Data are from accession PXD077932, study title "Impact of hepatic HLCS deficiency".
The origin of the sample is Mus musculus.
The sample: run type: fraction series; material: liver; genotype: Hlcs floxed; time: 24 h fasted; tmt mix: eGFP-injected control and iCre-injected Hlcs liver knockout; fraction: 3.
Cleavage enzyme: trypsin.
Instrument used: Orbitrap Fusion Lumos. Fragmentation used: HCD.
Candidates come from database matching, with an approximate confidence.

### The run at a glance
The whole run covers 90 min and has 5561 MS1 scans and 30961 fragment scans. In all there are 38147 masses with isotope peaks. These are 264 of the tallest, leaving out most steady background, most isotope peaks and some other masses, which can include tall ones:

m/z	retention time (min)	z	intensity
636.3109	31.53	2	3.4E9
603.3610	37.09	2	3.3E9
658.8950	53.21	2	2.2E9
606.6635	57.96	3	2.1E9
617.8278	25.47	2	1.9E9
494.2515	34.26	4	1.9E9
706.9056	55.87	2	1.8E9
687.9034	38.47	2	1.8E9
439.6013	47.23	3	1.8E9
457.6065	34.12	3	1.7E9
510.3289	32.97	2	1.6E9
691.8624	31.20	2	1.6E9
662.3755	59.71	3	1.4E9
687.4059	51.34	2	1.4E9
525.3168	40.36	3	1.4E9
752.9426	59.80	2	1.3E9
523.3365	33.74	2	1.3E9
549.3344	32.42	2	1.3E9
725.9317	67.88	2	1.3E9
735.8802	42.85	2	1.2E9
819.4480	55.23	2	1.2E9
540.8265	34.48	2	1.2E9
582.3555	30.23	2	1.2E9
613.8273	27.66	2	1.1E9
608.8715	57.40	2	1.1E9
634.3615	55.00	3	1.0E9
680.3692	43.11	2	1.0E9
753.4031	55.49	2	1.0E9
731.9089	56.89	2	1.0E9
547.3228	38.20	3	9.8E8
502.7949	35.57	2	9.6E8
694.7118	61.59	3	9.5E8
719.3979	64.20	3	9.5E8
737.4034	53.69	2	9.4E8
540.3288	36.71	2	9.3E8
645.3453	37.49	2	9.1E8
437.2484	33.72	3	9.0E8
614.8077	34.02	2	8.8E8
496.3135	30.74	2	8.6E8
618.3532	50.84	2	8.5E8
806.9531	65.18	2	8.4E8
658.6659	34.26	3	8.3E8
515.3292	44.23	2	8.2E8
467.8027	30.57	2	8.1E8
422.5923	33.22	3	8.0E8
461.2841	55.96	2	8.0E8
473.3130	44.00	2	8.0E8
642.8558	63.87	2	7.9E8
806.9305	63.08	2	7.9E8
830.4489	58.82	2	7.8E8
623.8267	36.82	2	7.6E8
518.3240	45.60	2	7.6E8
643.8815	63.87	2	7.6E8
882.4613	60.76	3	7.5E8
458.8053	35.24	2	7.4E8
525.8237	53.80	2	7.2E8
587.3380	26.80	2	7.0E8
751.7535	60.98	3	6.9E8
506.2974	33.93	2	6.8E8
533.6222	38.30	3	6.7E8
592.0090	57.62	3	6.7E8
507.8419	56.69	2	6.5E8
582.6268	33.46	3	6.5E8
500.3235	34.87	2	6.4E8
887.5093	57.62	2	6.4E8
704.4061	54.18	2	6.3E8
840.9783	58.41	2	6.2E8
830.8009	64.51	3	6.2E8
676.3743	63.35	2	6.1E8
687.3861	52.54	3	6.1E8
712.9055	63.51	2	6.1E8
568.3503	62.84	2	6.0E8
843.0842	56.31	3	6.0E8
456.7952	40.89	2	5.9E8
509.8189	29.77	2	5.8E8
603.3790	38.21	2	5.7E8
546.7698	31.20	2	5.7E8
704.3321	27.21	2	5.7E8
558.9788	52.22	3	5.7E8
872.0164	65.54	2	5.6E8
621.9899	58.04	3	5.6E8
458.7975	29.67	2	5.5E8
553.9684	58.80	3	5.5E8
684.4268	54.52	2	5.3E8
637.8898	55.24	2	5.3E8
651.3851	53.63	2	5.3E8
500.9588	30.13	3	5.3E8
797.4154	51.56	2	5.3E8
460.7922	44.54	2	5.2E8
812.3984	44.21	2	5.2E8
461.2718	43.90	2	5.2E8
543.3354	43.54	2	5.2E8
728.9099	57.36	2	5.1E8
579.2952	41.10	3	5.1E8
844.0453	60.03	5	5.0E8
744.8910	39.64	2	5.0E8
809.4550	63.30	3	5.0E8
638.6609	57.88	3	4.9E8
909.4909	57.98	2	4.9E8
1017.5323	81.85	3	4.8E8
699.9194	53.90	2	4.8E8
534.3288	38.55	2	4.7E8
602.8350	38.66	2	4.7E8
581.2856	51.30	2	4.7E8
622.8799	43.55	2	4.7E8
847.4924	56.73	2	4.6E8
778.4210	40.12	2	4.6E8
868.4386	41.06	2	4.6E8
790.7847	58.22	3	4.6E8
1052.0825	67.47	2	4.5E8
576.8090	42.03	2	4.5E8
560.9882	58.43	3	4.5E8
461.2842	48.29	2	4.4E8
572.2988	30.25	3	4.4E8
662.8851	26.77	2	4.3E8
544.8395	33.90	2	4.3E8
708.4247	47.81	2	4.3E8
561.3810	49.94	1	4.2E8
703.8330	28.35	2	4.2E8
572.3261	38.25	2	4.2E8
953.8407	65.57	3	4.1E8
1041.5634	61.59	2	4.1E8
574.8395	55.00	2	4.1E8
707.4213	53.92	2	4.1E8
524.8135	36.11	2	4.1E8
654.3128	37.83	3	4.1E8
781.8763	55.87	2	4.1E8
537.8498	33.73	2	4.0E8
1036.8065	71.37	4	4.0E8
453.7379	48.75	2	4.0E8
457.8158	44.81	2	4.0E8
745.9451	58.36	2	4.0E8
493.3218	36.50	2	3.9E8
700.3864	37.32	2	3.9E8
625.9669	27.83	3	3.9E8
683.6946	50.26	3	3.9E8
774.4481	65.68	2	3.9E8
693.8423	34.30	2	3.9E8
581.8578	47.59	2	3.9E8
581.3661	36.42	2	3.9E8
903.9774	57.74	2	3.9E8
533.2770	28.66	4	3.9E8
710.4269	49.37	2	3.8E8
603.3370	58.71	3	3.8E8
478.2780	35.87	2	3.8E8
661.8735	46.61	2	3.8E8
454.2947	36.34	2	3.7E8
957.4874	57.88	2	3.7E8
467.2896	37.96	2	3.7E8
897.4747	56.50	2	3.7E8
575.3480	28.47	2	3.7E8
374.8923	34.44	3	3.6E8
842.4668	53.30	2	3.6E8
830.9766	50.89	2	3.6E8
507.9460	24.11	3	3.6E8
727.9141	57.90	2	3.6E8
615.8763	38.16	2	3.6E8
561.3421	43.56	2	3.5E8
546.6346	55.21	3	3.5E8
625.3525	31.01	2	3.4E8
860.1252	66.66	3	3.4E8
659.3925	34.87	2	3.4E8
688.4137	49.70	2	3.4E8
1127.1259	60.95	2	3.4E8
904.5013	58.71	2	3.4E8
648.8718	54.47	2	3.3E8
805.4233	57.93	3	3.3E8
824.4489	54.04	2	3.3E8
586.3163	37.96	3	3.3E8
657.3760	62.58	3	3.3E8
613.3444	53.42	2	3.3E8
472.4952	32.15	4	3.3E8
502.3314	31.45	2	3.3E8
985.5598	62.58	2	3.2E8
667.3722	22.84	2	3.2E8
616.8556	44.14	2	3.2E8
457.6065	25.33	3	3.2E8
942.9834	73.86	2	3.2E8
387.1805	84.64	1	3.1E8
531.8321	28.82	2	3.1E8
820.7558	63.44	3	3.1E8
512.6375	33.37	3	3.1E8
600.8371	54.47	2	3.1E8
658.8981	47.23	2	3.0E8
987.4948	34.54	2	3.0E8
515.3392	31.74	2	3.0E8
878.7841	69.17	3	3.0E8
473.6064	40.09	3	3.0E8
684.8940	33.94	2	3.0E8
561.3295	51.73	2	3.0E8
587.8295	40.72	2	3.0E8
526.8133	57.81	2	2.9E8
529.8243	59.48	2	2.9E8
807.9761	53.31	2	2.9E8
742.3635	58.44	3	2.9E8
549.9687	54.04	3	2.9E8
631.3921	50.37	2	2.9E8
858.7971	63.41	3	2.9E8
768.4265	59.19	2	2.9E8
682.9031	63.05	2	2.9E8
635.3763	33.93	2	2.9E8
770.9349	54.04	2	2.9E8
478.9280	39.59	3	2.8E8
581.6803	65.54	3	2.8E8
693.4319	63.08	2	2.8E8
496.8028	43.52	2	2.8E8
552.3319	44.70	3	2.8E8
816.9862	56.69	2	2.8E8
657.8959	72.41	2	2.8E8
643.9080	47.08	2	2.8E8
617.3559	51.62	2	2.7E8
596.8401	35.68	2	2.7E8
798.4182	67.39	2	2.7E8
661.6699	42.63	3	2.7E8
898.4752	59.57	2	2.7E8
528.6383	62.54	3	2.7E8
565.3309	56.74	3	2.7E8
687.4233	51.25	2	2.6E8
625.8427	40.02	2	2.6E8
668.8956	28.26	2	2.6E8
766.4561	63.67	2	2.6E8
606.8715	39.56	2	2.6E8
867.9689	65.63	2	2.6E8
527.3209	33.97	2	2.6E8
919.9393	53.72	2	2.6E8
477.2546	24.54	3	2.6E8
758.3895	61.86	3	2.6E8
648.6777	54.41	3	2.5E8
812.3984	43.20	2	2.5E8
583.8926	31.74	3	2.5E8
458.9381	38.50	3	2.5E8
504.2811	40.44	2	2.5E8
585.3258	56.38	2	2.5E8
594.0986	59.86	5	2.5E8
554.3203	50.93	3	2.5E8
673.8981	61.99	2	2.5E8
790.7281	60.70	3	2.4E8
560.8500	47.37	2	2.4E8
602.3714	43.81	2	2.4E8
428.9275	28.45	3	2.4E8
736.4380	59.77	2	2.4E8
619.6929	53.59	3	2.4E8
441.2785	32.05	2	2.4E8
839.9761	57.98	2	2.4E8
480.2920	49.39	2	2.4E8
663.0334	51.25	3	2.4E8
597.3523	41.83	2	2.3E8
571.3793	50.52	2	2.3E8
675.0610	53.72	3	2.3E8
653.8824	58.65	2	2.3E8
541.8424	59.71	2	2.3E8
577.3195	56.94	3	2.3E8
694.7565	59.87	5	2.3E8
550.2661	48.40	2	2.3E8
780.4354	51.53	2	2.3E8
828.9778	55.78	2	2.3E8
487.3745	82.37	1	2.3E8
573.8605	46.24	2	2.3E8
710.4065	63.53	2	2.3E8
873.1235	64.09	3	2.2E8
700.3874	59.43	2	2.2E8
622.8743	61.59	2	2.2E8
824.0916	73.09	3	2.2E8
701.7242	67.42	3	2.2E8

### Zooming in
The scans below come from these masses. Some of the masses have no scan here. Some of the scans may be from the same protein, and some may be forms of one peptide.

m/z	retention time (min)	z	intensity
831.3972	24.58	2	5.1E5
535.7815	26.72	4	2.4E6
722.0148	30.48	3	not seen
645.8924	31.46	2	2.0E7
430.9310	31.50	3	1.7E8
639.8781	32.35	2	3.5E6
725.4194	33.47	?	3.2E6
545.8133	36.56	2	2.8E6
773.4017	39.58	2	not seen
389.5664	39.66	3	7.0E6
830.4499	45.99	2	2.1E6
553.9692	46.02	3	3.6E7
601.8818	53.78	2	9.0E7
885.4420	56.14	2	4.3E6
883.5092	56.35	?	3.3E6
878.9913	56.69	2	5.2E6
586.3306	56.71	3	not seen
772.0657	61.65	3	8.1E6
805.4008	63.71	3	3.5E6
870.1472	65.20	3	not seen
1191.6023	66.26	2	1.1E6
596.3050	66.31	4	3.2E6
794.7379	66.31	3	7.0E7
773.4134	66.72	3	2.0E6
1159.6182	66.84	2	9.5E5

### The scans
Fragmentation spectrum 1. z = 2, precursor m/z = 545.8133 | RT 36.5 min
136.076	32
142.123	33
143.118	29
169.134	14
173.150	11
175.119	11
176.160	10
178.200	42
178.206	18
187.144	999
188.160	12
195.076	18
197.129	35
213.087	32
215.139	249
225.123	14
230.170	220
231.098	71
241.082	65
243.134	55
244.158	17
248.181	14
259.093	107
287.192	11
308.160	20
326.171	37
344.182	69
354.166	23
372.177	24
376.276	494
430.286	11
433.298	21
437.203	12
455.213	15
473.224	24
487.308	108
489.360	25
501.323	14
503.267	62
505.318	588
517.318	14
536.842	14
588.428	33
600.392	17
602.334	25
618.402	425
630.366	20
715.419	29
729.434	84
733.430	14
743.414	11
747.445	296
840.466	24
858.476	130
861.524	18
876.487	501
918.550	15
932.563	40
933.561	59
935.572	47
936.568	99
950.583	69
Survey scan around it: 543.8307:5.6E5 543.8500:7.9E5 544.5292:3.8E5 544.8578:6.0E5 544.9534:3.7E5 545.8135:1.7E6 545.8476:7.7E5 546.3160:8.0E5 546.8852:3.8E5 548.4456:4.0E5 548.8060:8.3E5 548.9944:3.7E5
Peak labels: 376.276 (y1), 505.318 (y2), 618.402 (y3), 747.445 (y4), 876.487 (y5), 215.139 (b2), 344.182 (b3), 473.224 (b4), 487.308 (y2-H2O), 600.392 (y3-H2O), 729.434 (y4-H2O), 858.476 (y5-H2O), 197.129 (b2-H2O), 326.171 (b3-H2O), 455.213 (b4-H2O), 187.144 (a2), 225.123 (int(IE-H2O)), 231.098 (int(EE-CO)), 241.082 (int(EE-H2O)), 243.134 (int(IE)), 259.093 (int(EE)), 354.166 (int(IEE-H2O)), 372.177 (int(IEE)), 230.170 (intact tag)
Likeliest peptide: TIEELEK(tmt), probability 0.99
From: Glycerol-3-phosphate dehydrogenase 1-like protein (Gpd1l, Q3ULJ0) (or a close relative)

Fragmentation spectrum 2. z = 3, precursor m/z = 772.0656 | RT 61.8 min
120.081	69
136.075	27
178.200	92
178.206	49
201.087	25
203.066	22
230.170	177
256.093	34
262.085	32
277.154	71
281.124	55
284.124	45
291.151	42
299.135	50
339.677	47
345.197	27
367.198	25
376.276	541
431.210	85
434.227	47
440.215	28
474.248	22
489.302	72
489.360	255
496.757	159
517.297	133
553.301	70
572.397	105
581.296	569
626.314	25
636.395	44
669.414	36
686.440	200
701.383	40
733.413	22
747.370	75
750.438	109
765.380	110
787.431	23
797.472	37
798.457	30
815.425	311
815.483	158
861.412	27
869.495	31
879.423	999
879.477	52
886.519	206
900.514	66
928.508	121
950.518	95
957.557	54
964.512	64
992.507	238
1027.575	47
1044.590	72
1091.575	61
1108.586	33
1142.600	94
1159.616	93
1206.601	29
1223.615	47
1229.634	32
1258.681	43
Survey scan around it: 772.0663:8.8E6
Peak labels: 376.276 (y1), 489.360 (y2), 636.395 (y3), 750.438 (y4), 879.477 (y5), 950.518 (y6), 1108.586 (y8), 1223.615 (y9), 434.227 (b2), 581.296 (b3), 765.380 (b5), 879.423 (b6), 992.507 (b7), 1091.575 (b8), 1206.601 (b9), 572.397 (y3-CH4SO), 686.440 (y4-CH4SO), 733.413 (y4-NH3), 815.483 (y5-CH4SO), 886.519 (y6-CH4SO), 957.557 (y7-CH4SO), 1044.590 (y8-CH4SO), 1159.616 (y9-CH4SO), 1258.681 (y10-CH4SO), 517.297 (b3-CH4SO), 701.383 (b5-CH4SO), 747.370 (b5-H2O), 815.425 (b6-CH4SO), 861.412 (b6-H2O), 928.508 (b7-CH4SO), 1027.575 (b8-CH4SO), 1142.600 (b9-CH4SO), 1229.634 (b10-CH4SO), 553.301 (a3), 964.512 (a7), 201.087 (int(AE)), 203.066 (int(DS)), 262.085 (int(NM(ox))), 281.124 (int(PSN-H2O)), 299.135 (int(PSN)), 626.314 (int(PSNIVD)), 120.081 (immonium F), 230.170 (intact tag)
Likeliest peptide: (tmt)-M(ox)GFPSNIVDSAAENM(ox)IK(tmt), probability 0.99
From: Succinate--CoA ligase [ADP-forming] subunit beta, mitochondrial (Sucla2, Q9Z2I9)

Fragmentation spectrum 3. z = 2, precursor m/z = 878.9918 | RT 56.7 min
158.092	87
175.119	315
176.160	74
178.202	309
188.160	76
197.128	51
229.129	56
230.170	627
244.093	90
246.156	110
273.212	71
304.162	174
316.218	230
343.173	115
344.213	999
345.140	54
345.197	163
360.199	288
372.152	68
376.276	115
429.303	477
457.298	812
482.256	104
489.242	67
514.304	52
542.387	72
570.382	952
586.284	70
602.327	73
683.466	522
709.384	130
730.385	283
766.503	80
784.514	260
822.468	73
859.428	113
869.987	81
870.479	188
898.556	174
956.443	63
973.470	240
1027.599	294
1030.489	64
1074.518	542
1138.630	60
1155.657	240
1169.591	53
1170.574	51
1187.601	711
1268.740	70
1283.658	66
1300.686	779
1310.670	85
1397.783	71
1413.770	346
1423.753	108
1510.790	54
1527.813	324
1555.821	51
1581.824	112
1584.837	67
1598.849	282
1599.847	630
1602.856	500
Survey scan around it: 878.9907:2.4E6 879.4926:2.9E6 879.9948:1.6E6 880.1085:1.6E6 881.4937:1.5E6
Peak labels: 175.119 (y1), 246.156 (y2), 360.199 (y3), 489.242 (y4), 602.327 (y5), 730.385 (y6), 859.428 (y7), 973.470 (y8), 1074.518 (y9), 1187.601 (y10), 1300.686 (y11), 1413.770 (y12), 344.213 (b1), 457.298 (b2), 570.382 (b3), 683.466 (b4), 784.514 (b5), 898.556 (b6), 1027.599 (b7), 1155.657 (b8), 1268.740 (b9), 1397.783 (b10), 158.092 (y1-NH3), 229.129 (y2-NH3), 343.173 (y3-NH3), 956.443 (y8-NH3), 1169.591 (y10-H2O), 1170.574 (y10-NH3), 1283.658 (y11-NH3), 766.503 (b5-H2O), 1138.630 (b8-NH3), 316.218 (a1), 429.303 (a2), 542.387 (a3), 869.987 (prec-H2O++), 870.479 (prec-NH3++), 244.093 (int(NE)), 345.140 (int(TNE)), 372.152 (int(NEQ)), 230.170 (intact tag)
Likeliest peptide: (tmt)-NILLTNEQLENAR, probability 0.99
From: Sideroflexin-1 (Sfxn1, Q99JR1)

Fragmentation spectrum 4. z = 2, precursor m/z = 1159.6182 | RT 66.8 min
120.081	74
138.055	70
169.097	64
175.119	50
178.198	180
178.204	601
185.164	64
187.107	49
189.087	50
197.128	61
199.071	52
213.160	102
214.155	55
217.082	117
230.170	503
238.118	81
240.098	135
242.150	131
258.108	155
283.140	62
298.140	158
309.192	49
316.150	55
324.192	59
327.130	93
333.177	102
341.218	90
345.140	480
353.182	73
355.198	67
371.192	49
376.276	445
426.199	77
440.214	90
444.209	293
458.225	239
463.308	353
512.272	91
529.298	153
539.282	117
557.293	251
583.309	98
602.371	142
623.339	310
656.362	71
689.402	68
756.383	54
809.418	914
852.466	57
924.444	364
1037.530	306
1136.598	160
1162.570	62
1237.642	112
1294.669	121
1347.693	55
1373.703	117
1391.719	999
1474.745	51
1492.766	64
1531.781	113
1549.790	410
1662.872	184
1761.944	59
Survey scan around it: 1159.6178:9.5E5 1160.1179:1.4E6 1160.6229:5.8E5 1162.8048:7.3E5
Peak labels: 376.276 (y1), 463.308 (y2), 623.339 (y3), 809.418 (y4), 924.444 (y5), 1037.530 (y6), 1136.598 (y7), 1237.642 (y8), 1294.669 (y9), 1391.719 (y10), 1492.766 (y11), 1549.790 (y12), 1662.872 (y13), 1761.944 (y14), 187.107 (b2), 316.150 (b3), 444.209 (b4), 557.293 (b5), 656.362 (b6), 1373.703 (y10-H2O), 1474.745 (y11-H2O), 1531.781 (y12-H2O), 169.097 (b2-H2O), 298.140 (b3-H2O), 426.199 (b4-H2O), 539.282 (b5-H2O), 529.298 (a5), 185.164 (int(IV-CO)), 189.087 (int(SE-CO)), 199.071 (int(SE-H2O)), 213.160 (int(IV)), 214.155 (int(QI-CO)), 217.082 (int(SE)), 240.098 (int(EQ-H2O)), 242.150 (int(QI)), 258.108 (int(EQ)), 327.130 (int(SEQ-H2O)), 341.218 (int(QIV)), 345.140 (int(SEQ)), 353.182 (int(EQI-H2O)), 355.198 (int(PGTV)), 371.192 (int(EQI)), 458.225 (int(SEQI)), 583.309 (int(PGTVLD)), 230.170 (intact tag)
Likeliest peptide: VSEQIVIGTPGTVLDWC(cam)SK(tmt), probability 0.99
From: ATP-dependent RNA helicase DDX19A (Ddx19a, Q61655)

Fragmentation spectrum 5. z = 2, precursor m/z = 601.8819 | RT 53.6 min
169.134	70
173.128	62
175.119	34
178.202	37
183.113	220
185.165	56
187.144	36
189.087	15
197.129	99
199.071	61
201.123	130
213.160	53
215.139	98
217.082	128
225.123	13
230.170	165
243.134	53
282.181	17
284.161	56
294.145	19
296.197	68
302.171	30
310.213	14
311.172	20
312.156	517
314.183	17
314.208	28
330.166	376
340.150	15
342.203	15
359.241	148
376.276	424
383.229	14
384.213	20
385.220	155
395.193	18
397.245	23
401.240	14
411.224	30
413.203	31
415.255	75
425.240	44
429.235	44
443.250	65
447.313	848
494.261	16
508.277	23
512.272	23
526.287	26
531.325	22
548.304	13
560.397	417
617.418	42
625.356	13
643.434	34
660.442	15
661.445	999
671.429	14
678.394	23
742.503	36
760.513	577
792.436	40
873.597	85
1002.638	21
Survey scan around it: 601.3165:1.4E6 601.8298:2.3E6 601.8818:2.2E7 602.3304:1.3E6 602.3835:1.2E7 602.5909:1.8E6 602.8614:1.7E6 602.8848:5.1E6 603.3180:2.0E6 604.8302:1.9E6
Peak labels: 376.276 (y1), 447.313 (y2), 560.397 (y3), 661.445 (y4), 760.513 (y5), 873.597 (y6), 1002.638 (y7), 201.123 (b2), 330.166 (b3), 443.250 (b4), 643.434 (y4-H2O), 742.503 (y5-H2O), 183.113 (b2-H2O), 312.156 (b3-H2O), 425.240 (b4-H2O), 625.356 (b6-H2O), 173.128 (a2), 302.171 (a3), 415.255 (a4), 185.165 (int(IV-CO)), 187.144 (int(TL-CO)), 189.087 (int(SE-CO)), 197.129 (int(TL-H2O)), 199.071 (int(SE-H2O)), 213.160 (int(IV)), 215.139 (int(TL)), 217.082 (int(SE)), 225.123 (int(EI-H2O)), 243.134 (int(EI)), 296.197 (int(IVT-H2O)), 314.208 (int(IVT)), 342.203 (int(EIV)), 429.235 (int(SEIV)), 230.170 (intact tag)
Likeliest peptide: LSEIVTLAK(tmt), probability 0.99
From: Succinate--CoA ligase [ADP-forming] subunit beta, mitochondrial (Sucla2, Q9Z2I9)

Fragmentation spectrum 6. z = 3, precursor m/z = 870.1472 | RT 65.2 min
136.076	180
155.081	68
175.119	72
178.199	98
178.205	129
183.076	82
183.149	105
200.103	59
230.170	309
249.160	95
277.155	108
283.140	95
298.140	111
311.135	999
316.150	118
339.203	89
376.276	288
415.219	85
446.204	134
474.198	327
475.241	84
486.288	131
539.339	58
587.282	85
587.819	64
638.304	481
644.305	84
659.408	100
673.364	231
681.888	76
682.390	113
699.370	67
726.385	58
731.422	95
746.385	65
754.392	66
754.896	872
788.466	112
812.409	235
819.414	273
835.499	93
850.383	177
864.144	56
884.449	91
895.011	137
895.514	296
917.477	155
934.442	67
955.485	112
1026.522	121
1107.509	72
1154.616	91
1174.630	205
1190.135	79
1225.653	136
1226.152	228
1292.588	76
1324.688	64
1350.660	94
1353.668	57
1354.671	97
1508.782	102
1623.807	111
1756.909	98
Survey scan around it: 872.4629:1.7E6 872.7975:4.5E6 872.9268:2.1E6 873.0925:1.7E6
Peak labels: 175.119 (y1), 819.414 (y7), 934.442 (y8), 486.288 (b3), 681.888 (b12++), 731.422 (b13++), 895.011 (b16++), 835.499 (b6-NH3), 864.144 (prec-NH3+++), 230.170 (intact tag), 682.390 (b12++ 13C), 895.514 (b16++ 13C)
Likeliest peptide: (tmt)-AGQPIRPGVGAEVLVDVGQC(cam)LSR at M+1, probability 0.90
From: Thymidine phosphorylase (Tymp, Q99N42)

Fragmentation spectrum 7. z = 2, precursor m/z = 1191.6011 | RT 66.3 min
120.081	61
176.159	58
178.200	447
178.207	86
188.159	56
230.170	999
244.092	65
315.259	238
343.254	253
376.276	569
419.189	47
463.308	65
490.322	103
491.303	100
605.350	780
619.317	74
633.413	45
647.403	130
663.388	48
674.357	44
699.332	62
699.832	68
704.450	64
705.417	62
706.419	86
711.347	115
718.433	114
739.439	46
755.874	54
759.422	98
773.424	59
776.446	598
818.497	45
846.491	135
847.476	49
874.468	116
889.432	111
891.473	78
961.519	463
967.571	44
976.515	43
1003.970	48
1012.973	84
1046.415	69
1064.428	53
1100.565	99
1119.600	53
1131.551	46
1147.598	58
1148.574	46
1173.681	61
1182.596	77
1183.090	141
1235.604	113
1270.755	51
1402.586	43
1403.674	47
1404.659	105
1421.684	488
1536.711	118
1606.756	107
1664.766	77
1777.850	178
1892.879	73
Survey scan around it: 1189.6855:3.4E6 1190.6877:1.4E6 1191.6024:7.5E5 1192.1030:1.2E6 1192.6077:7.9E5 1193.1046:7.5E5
Peak labels: 376.276 (y1), 491.303 (y2), 647.403 (y3), 776.446 (y4), 891.473 (y5), 1148.574 (y7), 1235.604 (y8), 1421.684 (y9), 711.347 (y9++), 1536.711 (y10), 1664.766 (y11), 1777.850 (y12), 889.432 (y12++), 1892.879 (y13), 343.254 (b1), 490.322 (b2), 605.350 (b3), 718.433 (b4), 846.491 (b5), 961.519 (b6), 1147.598 (b7), 1606.756 (b11), 1003.970 (b14++), 759.422 (y4-NH3), 1131.551 (y7-NH3), 1403.674 (y9-H2O), 1404.659 (y9-NH3), 315.259 (a1), 818.497 (a5), 1119.600 (a7), 1182.596 (prec-H2O++), 1183.090 (prec-NH3++), 244.092 (int(QD)), 120.081 (immonium F), 230.170 (intact tag)
Likeliest peptide: (tmt)-IFDLQDWSQEDERDK(tmt), probability 0.99
From: Succinate--CoA ligase [ADP-forming] subunit beta, mitochondrial (Sucla2, Q9Z2I9)

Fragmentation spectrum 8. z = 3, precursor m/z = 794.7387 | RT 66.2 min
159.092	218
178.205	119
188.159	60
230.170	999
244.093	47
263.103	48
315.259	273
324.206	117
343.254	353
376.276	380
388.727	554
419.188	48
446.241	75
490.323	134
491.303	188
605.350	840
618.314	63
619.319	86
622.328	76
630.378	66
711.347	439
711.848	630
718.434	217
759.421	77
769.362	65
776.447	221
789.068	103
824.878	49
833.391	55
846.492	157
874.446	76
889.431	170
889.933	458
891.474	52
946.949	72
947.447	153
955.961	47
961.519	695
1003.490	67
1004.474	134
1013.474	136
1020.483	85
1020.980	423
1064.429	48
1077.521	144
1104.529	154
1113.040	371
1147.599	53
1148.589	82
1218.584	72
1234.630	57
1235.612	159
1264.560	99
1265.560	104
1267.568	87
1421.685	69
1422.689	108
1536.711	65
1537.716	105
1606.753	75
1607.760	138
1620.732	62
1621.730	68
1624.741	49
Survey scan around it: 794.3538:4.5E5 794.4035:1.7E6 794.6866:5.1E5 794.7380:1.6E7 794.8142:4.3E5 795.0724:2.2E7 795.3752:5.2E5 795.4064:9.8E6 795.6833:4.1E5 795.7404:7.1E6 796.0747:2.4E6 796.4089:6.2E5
The same neutral mass as scan 7, in a different charge state and at about the same time. Recurring here: scan 7's y2, y4, y5, y8, y9, y9++, y10 and y12++.
Peak labels: 376.276 (y1), 491.303 (y2), 324.206 (y3++), 776.447 (y4), 388.727 (y4++), 891.474 (y5), 446.241 (y5++), 1235.612 (y8), 1421.685 (y9), 711.347 (y9++), 1536.711 (y10), 889.431 (y12++), 946.949 (y13++), 1020.483 (y14++), 343.254 (b1), 490.323 (b2), 605.350 (b3), 718.434 (b4), 846.492 (b5), 961.519 (b6), 1147.599 (b7), 1234.630 (b8), 1606.753 (b11), 630.378 (y3-NH3), 759.421 (y4-NH3), 874.446 (y5-NH3), 1003.490 (y6-NH3), 1218.584 (y8-NH3), 315.259 (a1), 789.068 (prec-NH3+++), 244.093 (int(QD)), 263.103 (int(FD)), 159.092 (immonium W), 230.170 (intact tag), 711.848 (y9++ 13C), 947.447 (y13++ 13C), 1422.689 (y9 13C), 1537.716 (y10 13C), 1607.760 (b11 13C)
Likeliest peptide: (tmt)-IFDLQDWSQEDERDK(tmt), probability 0.99
From: Succinate--CoA ligase [ADP-forming] subunit beta, mitochondrial (Sucla2, Q9Z2I9)

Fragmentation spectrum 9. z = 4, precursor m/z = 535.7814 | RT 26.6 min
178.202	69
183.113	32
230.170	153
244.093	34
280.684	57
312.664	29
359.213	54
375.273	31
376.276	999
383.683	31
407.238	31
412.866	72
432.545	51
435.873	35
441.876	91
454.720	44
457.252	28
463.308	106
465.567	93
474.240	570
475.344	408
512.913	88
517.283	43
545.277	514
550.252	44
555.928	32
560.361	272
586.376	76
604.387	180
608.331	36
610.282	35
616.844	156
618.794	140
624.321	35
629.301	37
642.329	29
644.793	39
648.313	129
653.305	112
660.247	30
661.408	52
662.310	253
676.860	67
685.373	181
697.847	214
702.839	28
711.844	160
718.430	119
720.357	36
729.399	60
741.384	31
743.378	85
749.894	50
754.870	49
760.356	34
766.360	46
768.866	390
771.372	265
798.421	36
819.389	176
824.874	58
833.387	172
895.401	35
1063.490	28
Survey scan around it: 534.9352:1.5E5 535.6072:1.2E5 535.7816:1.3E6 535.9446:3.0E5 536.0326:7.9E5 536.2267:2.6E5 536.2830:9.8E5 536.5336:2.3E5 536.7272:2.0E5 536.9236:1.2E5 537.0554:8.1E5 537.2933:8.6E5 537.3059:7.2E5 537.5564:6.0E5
Peak labels: 376.276 (y1), 475.344 (y2), 604.387 (y3), 718.430 (y4), 616.844 (y9++), 685.373 (y10++), 457.252 (y10+++), 749.894 (y11++), 798.421 (y12++), 359.213 (b1), 474.240 (b2), 545.277 (b3), 642.329 (b4), 771.372 (b5), 454.720 (b6++), 618.794 (b9++), 412.866 (b9+++), 662.310 (b10++), 441.876 (b10+++), 711.844 (b11++), 768.866 (b12++), 512.913 (b12+++), 833.387 (b13++), 555.928 (b13+++), 586.376 (y3-H2O), 608.331 (y9-NH3++), 676.860 (y10-NH3++), 741.384 (y11-NH3++), 624.321 (b4-H2O), 610.282 (b9-NH3++), 653.305 (b10-H2O++), 702.839 (b11-H2O++), 760.356 (b12-NH3++), 824.874 (b13-NH3++), 517.283 (a3), 743.378 (a5), 244.093 (int(NE)), 230.170 (intact tag)
Likeliest peptide: (tmt)-EDAPEHGRDSVNEVK(tmt), probability 0.99
From: Putative E3 ubiquitin-protein ligase UBR7 (Ubr7, Q8BU04)

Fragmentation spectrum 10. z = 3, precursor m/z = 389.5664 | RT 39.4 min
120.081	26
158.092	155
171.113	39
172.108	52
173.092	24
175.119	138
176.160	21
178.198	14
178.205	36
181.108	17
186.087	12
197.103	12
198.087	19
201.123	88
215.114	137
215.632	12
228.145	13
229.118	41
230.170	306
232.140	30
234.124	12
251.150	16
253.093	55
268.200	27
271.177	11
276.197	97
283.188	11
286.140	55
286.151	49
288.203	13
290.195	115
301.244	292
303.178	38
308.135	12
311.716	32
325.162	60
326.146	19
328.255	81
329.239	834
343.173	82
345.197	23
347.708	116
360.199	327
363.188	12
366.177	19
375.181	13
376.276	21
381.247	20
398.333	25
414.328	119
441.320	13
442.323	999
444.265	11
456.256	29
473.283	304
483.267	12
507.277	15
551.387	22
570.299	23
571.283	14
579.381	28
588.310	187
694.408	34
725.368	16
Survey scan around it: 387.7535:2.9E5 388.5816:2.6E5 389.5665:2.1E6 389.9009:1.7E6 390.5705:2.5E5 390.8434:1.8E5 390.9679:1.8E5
Peak labels: 175.119 (y1), 232.140 (y2), 303.178 (y3), 360.199 (y4), 473.283 (y5), 588.310 (y6), 725.368 (y7), 363.188 (y7++), 329.239 (b1), 442.323 (b2), 579.381 (b3), 290.195 (b3++), 694.408 (b4), 347.708 (b4++), 158.092 (y1-NH3), 215.114 (y2-NH3), 286.151 (y3-NH3), 343.173 (y4-NH3), 456.256 (y5-NH3), 570.299 (y6-H2O), 571.283 (y6-NH3), 301.244 (a1), 414.328 (a2), 551.387 (a3), 171.113 (int(LG)), 186.087 (int(GAG)), 201.123 (int(DL-CO)), 229.118 (int(DL)), 251.150 (int(LH)), 253.093 (int(HD)), 286.140 (int(DLG)), 366.177 (int(LHD)), 230.170 (intact tag)
Likeliest peptide: (tmt)-VLHDLGAGR, probability 0.99
From: Thymidine phosphorylase (Tymp, Q99N42)

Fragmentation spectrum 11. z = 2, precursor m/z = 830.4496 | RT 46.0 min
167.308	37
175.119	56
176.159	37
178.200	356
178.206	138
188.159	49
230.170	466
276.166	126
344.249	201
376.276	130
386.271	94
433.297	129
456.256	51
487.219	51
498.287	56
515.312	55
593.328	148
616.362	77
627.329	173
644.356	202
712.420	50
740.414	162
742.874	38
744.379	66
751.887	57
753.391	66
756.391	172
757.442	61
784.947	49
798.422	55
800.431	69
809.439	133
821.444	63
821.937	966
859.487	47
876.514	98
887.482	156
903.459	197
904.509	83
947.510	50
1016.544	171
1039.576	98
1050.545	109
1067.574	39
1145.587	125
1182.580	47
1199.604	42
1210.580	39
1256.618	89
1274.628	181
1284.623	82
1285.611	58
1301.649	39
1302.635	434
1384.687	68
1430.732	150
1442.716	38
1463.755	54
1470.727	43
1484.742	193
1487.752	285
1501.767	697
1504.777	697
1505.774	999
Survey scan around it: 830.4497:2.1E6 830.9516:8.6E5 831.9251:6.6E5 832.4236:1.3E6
Peak labels: 376.276 (y1), 433.297 (y2), 593.328 (y3), 756.391 (y4), 903.459 (y5), 1016.544 (y6), 1145.587 (y7), 1274.628 (y8), 386.271 (b1), 515.312 (b2), 644.356 (b3), 757.442 (b4), 904.509 (b5), 1067.574 (b6), 1284.623 (b8), 1256.618 (y8-H2O), 498.287 (b2-NH3), 627.329 (b3-NH3), 740.414 (b4-NH3), 887.482 (b5-NH3), 1050.545 (b6-NH3), 1210.580 (b7-NH3), 616.362 (a3), 876.514 (a5), 1039.576 (a6), 821.444 (prec-H2O++), 821.937 (prec-NH3++), 230.170 (intact tag)
Likeliest peptide: (tmt)-REEIFYC(cam)GK(tmt), probability 0.99
From: Aldo-keto reductase family 1 member D1 (Akr1d1, Q8VCX1)

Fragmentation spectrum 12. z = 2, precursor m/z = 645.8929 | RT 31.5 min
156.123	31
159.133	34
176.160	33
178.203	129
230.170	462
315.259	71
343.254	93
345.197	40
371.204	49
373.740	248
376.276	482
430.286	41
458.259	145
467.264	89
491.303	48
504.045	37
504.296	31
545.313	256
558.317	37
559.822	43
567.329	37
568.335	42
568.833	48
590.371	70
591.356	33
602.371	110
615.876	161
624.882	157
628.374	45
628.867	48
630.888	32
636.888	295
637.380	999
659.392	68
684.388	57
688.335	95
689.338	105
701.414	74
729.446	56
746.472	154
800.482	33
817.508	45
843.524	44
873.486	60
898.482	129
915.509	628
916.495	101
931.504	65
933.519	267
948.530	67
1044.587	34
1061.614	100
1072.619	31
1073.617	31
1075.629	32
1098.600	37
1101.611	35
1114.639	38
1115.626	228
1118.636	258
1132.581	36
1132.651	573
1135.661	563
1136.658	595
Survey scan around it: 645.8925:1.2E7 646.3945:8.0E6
Peak labels: 376.276 (y1), 491.303 (y2), 590.371 (y3), 746.472 (y4), 373.740 (y4++), 948.530 (y6), 343.254 (b1), 430.286 (b2), 545.313 (b3), 701.414 (b4), 800.482 (b5), 915.509 (b6), 458.259 (b6++), 729.446 (y4-NH3), 931.504 (y6-NH3), 684.388 (b4-NH3), 898.482 (b6-NH3), 315.259 (a1), 636.888 (prec-H2O++), 637.380 (prec-NH3++), 371.204 (int(DRV)), 230.170 (intact tag)
Likeliest peptide: (tmt)-LSDRVDK(tmt), probability 0.99
From: Glyoxylate reductase/hydroxypyruvate reductase (Grhpr, Q91Z53)

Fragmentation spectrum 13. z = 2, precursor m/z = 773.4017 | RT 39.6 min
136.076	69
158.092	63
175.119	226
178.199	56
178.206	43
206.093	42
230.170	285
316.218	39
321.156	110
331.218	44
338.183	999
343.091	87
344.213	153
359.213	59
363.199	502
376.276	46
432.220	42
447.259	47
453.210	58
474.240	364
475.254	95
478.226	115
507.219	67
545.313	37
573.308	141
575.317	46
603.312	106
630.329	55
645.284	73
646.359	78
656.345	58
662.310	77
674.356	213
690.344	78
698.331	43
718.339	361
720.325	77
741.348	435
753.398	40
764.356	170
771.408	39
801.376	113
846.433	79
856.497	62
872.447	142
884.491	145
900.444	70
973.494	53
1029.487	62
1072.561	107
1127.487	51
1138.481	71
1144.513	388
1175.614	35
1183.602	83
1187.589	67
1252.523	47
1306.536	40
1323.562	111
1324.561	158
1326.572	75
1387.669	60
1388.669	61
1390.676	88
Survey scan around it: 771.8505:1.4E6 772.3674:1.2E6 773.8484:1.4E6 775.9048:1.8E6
Peak labels: 175.119 (y1), 363.199 (y3), 478.226 (y4), 662.310 (y6), 872.447 (y8), 973.494 (y9), 1072.561 (y10), 1187.589 (y11), 359.213 (b1), 474.240 (b2), 573.308 (b3), 674.356 (b4), 771.408 (b5), 884.491 (b6), 1183.602 (b9), 158.092 (y1-NH3), 645.284 (y6-NH3), 656.345 (b4-H2O), 753.398 (b5-H2O), 331.218 (a1), 545.313 (a3), 646.359 (a4), 856.497 (a6), 230.170 (intact tag)
Likeliest peptide: (tmt)-EDVTPIPSDSTR, probability 0.99
From: Small ribosomal subunit protein uS11 (Rps14, P62264)

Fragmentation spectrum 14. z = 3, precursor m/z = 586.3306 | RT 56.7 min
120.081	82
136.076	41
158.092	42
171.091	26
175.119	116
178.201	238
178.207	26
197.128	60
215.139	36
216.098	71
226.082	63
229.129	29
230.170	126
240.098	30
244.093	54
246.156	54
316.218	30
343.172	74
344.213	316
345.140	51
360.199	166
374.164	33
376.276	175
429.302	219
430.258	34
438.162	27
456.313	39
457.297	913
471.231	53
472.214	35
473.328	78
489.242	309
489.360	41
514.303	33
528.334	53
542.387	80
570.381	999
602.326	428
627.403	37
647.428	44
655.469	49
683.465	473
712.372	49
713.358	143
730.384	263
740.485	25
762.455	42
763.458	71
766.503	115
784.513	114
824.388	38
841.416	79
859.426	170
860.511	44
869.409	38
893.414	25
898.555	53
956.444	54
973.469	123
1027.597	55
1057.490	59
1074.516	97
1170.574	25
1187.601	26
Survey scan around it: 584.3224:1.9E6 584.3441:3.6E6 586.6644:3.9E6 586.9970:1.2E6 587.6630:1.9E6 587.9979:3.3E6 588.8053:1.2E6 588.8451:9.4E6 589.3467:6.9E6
The same neutral mass as scan 3, in a different charge state and at about the same time. Recurring here: scan 3's y3, y4, y5, y6, y7, y8, y9 and y10.
Peak labels: 175.119 (y1), 246.156 (y2), 360.199 (y3), 489.242 (y4), 602.326 (y5), 730.384 (y6), 859.426 (y7), 973.469 (y8), 1074.516 (y9), 1187.601 (y10), 344.213 (b1), 457.297 (b2), 570.381 (b3), 683.465 (b4), 784.513 (b5), 898.555 (b6), 1027.597 (b7), 158.092 (y1-NH3), 229.129 (y2-NH3), 343.172 (y3-NH3), 471.231 (y4-H2O), 472.214 (y4-NH3), 712.372 (y6-H2O), 713.358 (y6-NH3), 841.416 (y7-H2O), 956.444 (y8-NH3), 1057.490 (y9-NH3), 1170.574 (y10-NH3), 766.503 (b5-H2O), 316.218 (a1), 429.302 (a2), 542.387 (a3), 655.469 (a4), 197.128 (int(LT-H2O)), 215.139 (int(LT)), 216.098 (int(TN)), 226.082 (int(NE-H2O)), 244.093 (int(NE)), 345.140 (int(TNE)), 230.170 (intact tag)
Likeliest peptide: (tmt)-NILLTNEQLENAR, probability 0.99
From: Sideroflexin-1 (Sfxn1, Q99JR1)

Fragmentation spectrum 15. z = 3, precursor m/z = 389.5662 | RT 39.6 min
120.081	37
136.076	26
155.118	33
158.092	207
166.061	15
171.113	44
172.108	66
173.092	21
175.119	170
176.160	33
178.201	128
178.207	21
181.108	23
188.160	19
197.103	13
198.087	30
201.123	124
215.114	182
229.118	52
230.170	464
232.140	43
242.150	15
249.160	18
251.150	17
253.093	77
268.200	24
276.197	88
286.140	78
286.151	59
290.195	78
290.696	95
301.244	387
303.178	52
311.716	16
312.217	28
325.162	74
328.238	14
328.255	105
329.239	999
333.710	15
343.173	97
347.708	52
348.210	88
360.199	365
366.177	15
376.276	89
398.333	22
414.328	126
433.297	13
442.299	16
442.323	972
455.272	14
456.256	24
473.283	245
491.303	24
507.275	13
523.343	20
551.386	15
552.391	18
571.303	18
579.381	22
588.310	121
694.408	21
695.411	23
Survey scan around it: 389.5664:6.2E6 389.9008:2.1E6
Same precursor as scan 10 and at about the same time. Shared peaks include that scan's b4, b4++, y1, y2, y3, y4, y5 and y6.
Peak labels: 175.119 (y1), 232.140 (y2), 303.178 (y3), 360.199 (y4), 473.283 (y5), 588.310 (y6), 329.239 (b1), 442.323 (b2), 579.381 (b3), 290.195 (b3++), 694.408 (b4), 347.708 (b4++), 158.092 (y1-NH3), 215.114 (y2-NH3), 286.151 (y3-NH3), 343.173 (y4-NH3), 456.256 (y5-NH3), 301.244 (a1), 414.328 (a2), 551.386 (a3), 171.113 (int(LG)), 201.123 (int(DL-CO)), 229.118 (int(DL)), 242.150 (int(LGA)), 251.150 (int(LH)), 253.093 (int(HD)), 286.140 (int(DLG)), 366.177 (int(LHD)), 230.170 (intact tag)
Likeliest peptide: (tmt)-VLHDLGAGR, probability 0.99
From: Thymidine phosphorylase (Tymp, Q99N42)

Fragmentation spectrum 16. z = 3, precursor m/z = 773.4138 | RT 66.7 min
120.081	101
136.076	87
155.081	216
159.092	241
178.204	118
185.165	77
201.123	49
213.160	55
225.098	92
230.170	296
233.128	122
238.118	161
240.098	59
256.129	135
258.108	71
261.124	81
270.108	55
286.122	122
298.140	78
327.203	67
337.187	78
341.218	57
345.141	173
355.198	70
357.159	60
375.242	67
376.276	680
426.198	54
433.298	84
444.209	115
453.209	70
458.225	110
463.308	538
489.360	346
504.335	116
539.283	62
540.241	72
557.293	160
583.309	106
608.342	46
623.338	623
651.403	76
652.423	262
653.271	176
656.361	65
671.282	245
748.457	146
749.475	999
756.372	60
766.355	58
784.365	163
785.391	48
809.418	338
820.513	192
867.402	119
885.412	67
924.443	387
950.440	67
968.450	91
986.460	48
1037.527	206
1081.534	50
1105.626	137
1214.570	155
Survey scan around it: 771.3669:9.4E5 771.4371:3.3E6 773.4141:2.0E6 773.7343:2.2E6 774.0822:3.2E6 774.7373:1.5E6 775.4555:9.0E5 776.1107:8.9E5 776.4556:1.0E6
The same neutral mass as scan 4, at another charge and at about the same time. Shared peaks include scan 4's b5, b6, y1, y2, y3, y4, y5 and y6.
Peak labels: 376.276 (y1), 463.308 (y2), 623.338 (y3), 809.418 (y4), 924.443 (y5), 1037.527 (y6), 444.209 (b4), 557.293 (b5), 656.361 (b6), 298.140 (b3-H2O), 426.198 (b4-H2O), 539.283 (b5-H2O), 238.118 (int(GTP-H2O)), 256.129 (int(GTP)), 341.218 (int(QIV)), 345.141 (int(SEQ)), 355.198 (int(PGTV)), 458.225 (int(SEQI)), 583.309 (int(PGTVLD)), 159.092 (immonium W), 230.170 (intact tag)
Likeliest peptide: VSEQIVIGTPGTVLDWC(cam)SK(tmt), probability 0.99
From: ATP-dependent RNA helicase DDX19A (Ddx19a, Q61655)

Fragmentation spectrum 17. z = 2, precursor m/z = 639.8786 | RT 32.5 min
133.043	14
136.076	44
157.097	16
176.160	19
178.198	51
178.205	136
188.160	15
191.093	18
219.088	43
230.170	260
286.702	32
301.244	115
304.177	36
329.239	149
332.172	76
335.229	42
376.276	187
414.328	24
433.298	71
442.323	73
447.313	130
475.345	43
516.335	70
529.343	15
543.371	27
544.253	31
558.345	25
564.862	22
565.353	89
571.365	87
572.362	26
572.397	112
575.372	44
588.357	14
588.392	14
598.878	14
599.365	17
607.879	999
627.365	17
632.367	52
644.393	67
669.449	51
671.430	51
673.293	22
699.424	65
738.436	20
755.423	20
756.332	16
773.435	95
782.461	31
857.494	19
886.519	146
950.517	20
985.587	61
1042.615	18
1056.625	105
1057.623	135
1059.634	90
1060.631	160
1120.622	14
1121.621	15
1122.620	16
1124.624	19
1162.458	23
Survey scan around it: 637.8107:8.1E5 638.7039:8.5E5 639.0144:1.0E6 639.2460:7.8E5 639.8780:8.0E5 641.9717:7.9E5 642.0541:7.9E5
Peak labels: 376.276 (y1), 433.298 (y2), 950.517 (y6), 329.239 (b1), 442.323 (b2), 571.365 (b3), 699.424 (b4), 516.335 (y3-CH4SO), 644.393 (y4-CH4SO), 773.435 (y5-CH4SO), 886.519 (y6-CH4SO), 782.461 (b5-CH4SO), 301.244 (a1), 414.328 (a2), 543.371 (a3), 671.430 (a4), 607.879 (prec-CH4SO++), 230.170 (intact tag)
Likeliest peptide: (tmt)-VIEQM(ox)GK(tmt), probability 0.99
From: ATP-dependent RNA helicase DDX19A (Ddx19a, Q61655)

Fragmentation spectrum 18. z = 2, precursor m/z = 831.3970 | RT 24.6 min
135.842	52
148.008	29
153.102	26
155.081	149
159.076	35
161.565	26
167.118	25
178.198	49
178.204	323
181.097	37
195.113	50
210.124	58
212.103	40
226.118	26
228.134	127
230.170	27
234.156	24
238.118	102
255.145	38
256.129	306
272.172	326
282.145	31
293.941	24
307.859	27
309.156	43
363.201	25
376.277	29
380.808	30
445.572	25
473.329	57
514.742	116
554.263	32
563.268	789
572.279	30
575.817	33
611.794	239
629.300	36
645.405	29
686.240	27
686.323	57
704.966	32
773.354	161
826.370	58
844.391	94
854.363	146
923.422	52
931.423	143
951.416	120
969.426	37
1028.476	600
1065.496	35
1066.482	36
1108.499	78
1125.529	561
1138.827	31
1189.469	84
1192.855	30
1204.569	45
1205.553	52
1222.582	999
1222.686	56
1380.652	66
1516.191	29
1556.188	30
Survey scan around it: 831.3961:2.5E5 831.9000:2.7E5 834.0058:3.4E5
Peak labels: 272.172 (y2), 572.279 (y6), 629.300 (y7), 686.323 (y8), 773.354 (y9), 844.391 (y10), 931.423 (y11), 1028.476 (y12), 514.742 (y12++), 1125.529 (y13), 563.268 (y13++), 1222.582 (y14), 611.794 (y14++), 1380.652 (y16), 282.145 (b3), 1204.569 (b15), 255.145 (y2-NH3), 554.263 (y6-H2O), 1108.499 (y13-NH3), 1205.553 (y14-NH3), 155.081 (int(PG)), 159.076 (int(GT)), 167.118 (int(PP-CO)), 195.113 (int(PP)), 226.118 (int(APG)), 238.118 (int(PGT-H2O)), 256.129 (int(PGT))
Likeliest peptide: (ac)-AAPGTPPPSASGGGGGEPR, probability 0.99
From: Thymidine phosphorylase (Tymp, Q99N42)

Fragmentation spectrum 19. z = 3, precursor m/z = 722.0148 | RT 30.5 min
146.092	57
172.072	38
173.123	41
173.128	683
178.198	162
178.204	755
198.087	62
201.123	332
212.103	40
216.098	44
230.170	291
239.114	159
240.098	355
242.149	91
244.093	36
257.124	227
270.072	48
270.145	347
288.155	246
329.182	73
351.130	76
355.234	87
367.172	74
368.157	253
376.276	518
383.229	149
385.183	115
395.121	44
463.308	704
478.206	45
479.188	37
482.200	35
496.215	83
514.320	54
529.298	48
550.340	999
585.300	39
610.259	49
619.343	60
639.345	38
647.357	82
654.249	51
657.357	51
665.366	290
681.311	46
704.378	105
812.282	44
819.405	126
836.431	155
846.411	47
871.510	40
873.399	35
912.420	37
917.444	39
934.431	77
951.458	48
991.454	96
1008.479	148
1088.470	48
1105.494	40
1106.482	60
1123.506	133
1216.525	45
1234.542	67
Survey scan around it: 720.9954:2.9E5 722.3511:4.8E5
Peak labels: 376.276 (y1), 463.308 (y2), 550.340 (y3), 665.366 (y4), 836.431 (y6), 951.458 (y7), 1008.479 (y8), 1123.506 (y9), 201.123 (b2), 288.155 (b3), 529.298 (b5), 657.357 (b6), 647.357 (y4-H2O), 704.378 (y5-H2O), 819.405 (y6-NH3), 934.431 (y7-NH3), 991.454 (y8-NH3), 1105.494 (y9-H2O), 1106.482 (y9-NH3), 1234.542 (y10-NH3), 681.311 (y11-H2O++), 873.399 (y14-H2O++), 270.145 (b3-H2O), 383.229 (b4-H2O), 639.345 (b6-H2O), 173.128 (a2), 172.072 (int(NG)), 216.098 (int(QD-CO)), 242.149 (int(LQ)), 244.093 (int(QD)), 257.124 (int(QQ)), 329.182 (int(SLQ)), 385.183 (int(QQQ)), 230.170 (intact tag)
Likeliest peptide: SLSLQQQQQDGDNGDSSK(tmt), probability 0.99
From: Ubiquitin carboxyl-terminal hydrolase 47 (Usp47, Q8BY87)

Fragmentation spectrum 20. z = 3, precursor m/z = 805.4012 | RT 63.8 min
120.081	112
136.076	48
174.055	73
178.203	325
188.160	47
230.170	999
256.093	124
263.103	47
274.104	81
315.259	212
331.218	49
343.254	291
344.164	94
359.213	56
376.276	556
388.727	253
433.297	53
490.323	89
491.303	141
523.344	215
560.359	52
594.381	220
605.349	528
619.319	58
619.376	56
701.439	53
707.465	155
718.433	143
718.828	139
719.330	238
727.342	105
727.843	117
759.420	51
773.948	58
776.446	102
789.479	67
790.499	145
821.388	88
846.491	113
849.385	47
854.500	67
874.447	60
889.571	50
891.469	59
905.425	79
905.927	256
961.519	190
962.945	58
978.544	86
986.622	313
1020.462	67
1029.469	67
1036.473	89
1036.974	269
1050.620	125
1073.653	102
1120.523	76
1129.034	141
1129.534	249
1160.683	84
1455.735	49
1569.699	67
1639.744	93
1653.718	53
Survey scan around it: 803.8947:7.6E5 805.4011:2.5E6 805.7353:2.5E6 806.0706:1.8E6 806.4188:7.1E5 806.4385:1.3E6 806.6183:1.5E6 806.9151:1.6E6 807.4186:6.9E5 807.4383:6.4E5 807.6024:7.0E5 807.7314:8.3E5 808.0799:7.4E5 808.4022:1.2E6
Compared with scan 8, the neutral mass is about 31.99 Da heavier. Shared peaks include scan 8's b4, b5, b6, y1, y2, y4, y4++ and y5. Shifted by that mass, divided by the ion's charge: scan 8's y9++ to 727.342, y12++ to 905.425, y13++ to 962.945, y14++ to 1036.473.
Peak labels: 376.276 (y1), 491.303 (y2), 776.446 (y4), 388.727 (y4++), 891.469 (y5), 727.342 (y9++), 905.425 (y12++), 962.945 (y13++), 1036.473 (y14++), 343.254 (b1), 490.323 (b2), 605.349 (b3), 718.433 (b4), 846.491 (b5), 961.519 (b6), 759.420 (y4-NH3), 874.447 (y5-NH3), 718.828 (y9-NH3++), 315.259 (a1), 120.081 (immonium F), 230.170 (intact tag), 719.330 (y9-NH3++ 13C), 727.843 (y9++ 13C)
Likeliest peptide: (tmt)-IFDLQDW(diox)SQEDERDK(tmt), probability 0.85
From: Succinate--CoA ligase [ADP-forming] subunit beta, mitochondrial (Sucla2, Q9Z2I9)

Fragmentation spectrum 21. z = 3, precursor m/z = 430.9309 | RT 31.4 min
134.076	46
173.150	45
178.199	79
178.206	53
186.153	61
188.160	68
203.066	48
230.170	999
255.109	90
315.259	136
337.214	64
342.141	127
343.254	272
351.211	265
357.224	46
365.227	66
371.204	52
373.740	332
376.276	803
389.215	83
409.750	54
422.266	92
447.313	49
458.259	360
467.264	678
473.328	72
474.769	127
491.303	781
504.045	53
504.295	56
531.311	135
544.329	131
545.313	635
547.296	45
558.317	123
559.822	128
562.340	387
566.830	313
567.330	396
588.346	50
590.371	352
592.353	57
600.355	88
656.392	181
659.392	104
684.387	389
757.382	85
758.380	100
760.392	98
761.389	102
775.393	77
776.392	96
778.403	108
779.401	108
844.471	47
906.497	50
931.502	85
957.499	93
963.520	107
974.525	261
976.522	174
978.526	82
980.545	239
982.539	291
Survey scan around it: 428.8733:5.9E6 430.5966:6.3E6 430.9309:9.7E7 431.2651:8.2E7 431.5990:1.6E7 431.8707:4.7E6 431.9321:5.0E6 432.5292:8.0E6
The same neutral mass as scan 12, at another charge and at about the same time. Shared peaks include scan 12's b1, b3, b6++, y1, y2, y3 and y4++.
Peak labels: 376.276 (y1), 491.303 (y2), 590.371 (y3), 373.740 (y4++), 474.769 (y6++), 343.254 (b1), 545.313 (b3), 351.211 (b4++), 458.259 (b6++), 365.227 (y4-NH3++), 844.471 (y5-NH3), 931.502 (y6-NH3), 684.387 (b4-NH3), 315.259 (a1), 371.204 (int(DRV)), 230.170 (intact tag)
Likeliest peptide: (tmt)-LSDRVDK(tmt), probability 0.95
From: Glyoxylate reductase/hydroxypyruvate reductase (Grhpr, Q91Z53)

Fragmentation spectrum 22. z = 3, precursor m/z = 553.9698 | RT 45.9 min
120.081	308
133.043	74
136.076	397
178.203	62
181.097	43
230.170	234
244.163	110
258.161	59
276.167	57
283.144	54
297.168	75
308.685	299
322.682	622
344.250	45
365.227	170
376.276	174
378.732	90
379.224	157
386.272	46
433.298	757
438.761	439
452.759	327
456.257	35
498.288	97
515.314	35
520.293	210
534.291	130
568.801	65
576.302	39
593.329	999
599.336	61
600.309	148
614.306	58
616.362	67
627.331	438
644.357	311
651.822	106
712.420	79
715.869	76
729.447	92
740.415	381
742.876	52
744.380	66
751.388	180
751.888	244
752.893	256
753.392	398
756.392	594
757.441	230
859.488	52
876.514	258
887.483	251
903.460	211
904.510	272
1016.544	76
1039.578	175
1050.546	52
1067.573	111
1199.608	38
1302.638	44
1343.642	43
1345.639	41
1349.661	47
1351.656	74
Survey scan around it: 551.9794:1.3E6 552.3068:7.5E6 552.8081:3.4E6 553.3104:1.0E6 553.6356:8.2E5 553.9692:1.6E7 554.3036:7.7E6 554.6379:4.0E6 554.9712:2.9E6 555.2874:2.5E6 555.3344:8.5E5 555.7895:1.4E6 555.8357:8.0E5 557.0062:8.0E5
Same neutral mass as scan 11, in a different charge state and at about the same time. Recurring here: that scan's b5, b6, y1, y2, y3, y4, y5 and y6.
Peak labels: 376.276 (y1), 433.298 (y2), 593.329 (y3), 297.168 (y3++), 756.392 (y4), 903.460 (y5), 1016.544 (y6), 386.272 (b1), 515.314 (b2), 258.161 (b2++), 644.357 (b3), 322.682 (b3++), 757.441 (b4), 379.224 (b4++), 904.510 (b5), 452.759 (b5++), 1067.573 (b6), 534.291 (b6++), 614.306 (b7++), 576.302 (y3-NH3), 498.288 (b2-NH3), 627.331 (b3-NH3), 740.415 (b4-NH3), 887.483 (b5-NH3), 1050.546 (b6-NH3), 616.362 (a3), 729.447 (a4), 876.514 (a5), 1039.578 (a6), 120.081 (immonium F), 133.043 (immonium C(cam)), 136.076 (immonium Y), 230.170 (intact tag)
Likeliest peptide: (tmt)-REEIFYC(cam)GK(tmt), probability 0.99
From: Aldo-keto reductase family 1 member D1 (Akr1d1, Q8VCX1)

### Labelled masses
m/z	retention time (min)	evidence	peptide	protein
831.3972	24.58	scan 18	(ac)-AAPGTPPPSASGGGGGEPR	Tymp
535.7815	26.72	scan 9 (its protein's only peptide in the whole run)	(tmt)-EDAPEHGRDSVNEVK(tmt)	Ubr7 (rests on one peptide)
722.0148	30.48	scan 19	SLSLQQQQQDGDNGDSSK(tmt)	Usp47
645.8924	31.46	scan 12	(tmt)-LSDRVDK(tmt)	Grhpr
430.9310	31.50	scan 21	(tmt)-LSDRVDK(tmt)	Grhpr
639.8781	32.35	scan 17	(tmt)-VIEQM(ox)GK(tmt)	Ddx19a
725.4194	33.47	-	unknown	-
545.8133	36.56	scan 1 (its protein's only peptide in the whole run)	TIEELEK(tmt)	Gpd1l (or a close relative) (rests on one peptide)
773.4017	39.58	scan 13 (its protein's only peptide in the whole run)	(tmt)-EDVTPIPSDSTR	Rps14 (rests on one peptide)
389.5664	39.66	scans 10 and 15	(tmt)-VLHDLGAGR	Tymp
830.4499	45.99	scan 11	(tmt)-REEIFYC(cam)GK(tmt)	Akr1d1
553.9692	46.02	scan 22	(tmt)-REEIFYC(cam)GK(tmt)	Akr1d1
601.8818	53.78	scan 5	LSEIVTLAK(tmt)	Sucla2
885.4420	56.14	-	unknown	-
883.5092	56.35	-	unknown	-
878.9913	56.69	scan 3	(tmt)-NILLTNEQLENAR	Sfxn1
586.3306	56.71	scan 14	(tmt)-NILLTNEQLENAR	Sfxn1
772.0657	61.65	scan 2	(tmt)-M(ox)GFPSNIVDSAAENM(ox)IK(tmt)	Sucla2
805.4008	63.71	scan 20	(tmt)-IFDLQDW(diox)SQEDERDK(tmt)	Sucla2
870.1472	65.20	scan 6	(tmt)-AGQPIRPGVGAEVLVDVGQC(cam)LSR at M+1	Tymp
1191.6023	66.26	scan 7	(tmt)-IFDLQDWSQEDERDK(tmt)	Sucla2
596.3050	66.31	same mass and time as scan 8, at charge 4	(tmt)-IFDLQDWSQEDERDK(tmt)	Sucla2
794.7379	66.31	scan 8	(tmt)-IFDLQDWSQEDERDK(tmt)	Sucla2
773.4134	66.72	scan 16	VSEQIVIGTPGTVLDWC(cam)SK(tmt)	Ddx19a
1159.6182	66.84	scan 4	VSEQIVIGTPGTVLDWC(cam)SK(tmt)	Ddx19a

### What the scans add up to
- Scans 2, 5, 7, 8 and 20: 3 peptides of Succinate--CoA ligase [ADP-forming] subunit beta, mitochondrial (Sucla2, Q9Z2I9). These scans cover residues 226-242, 288-302 and 443-451 of its 463 residues.
- Scans 4, 16 and 17: 2 peptides of ATP-dependent RNA helicase DDX19A (Ddx19a, Q61655). These scans cover residues 180-186 and 208-226 of its 478 residues.
- Scans 6, 10, 15 and 18: 3 peptides of Thymidine phosphorylase (Tymp, Q99N42). These scans cover residues 2-20, 386-394 and 397-419 of its 471 residues.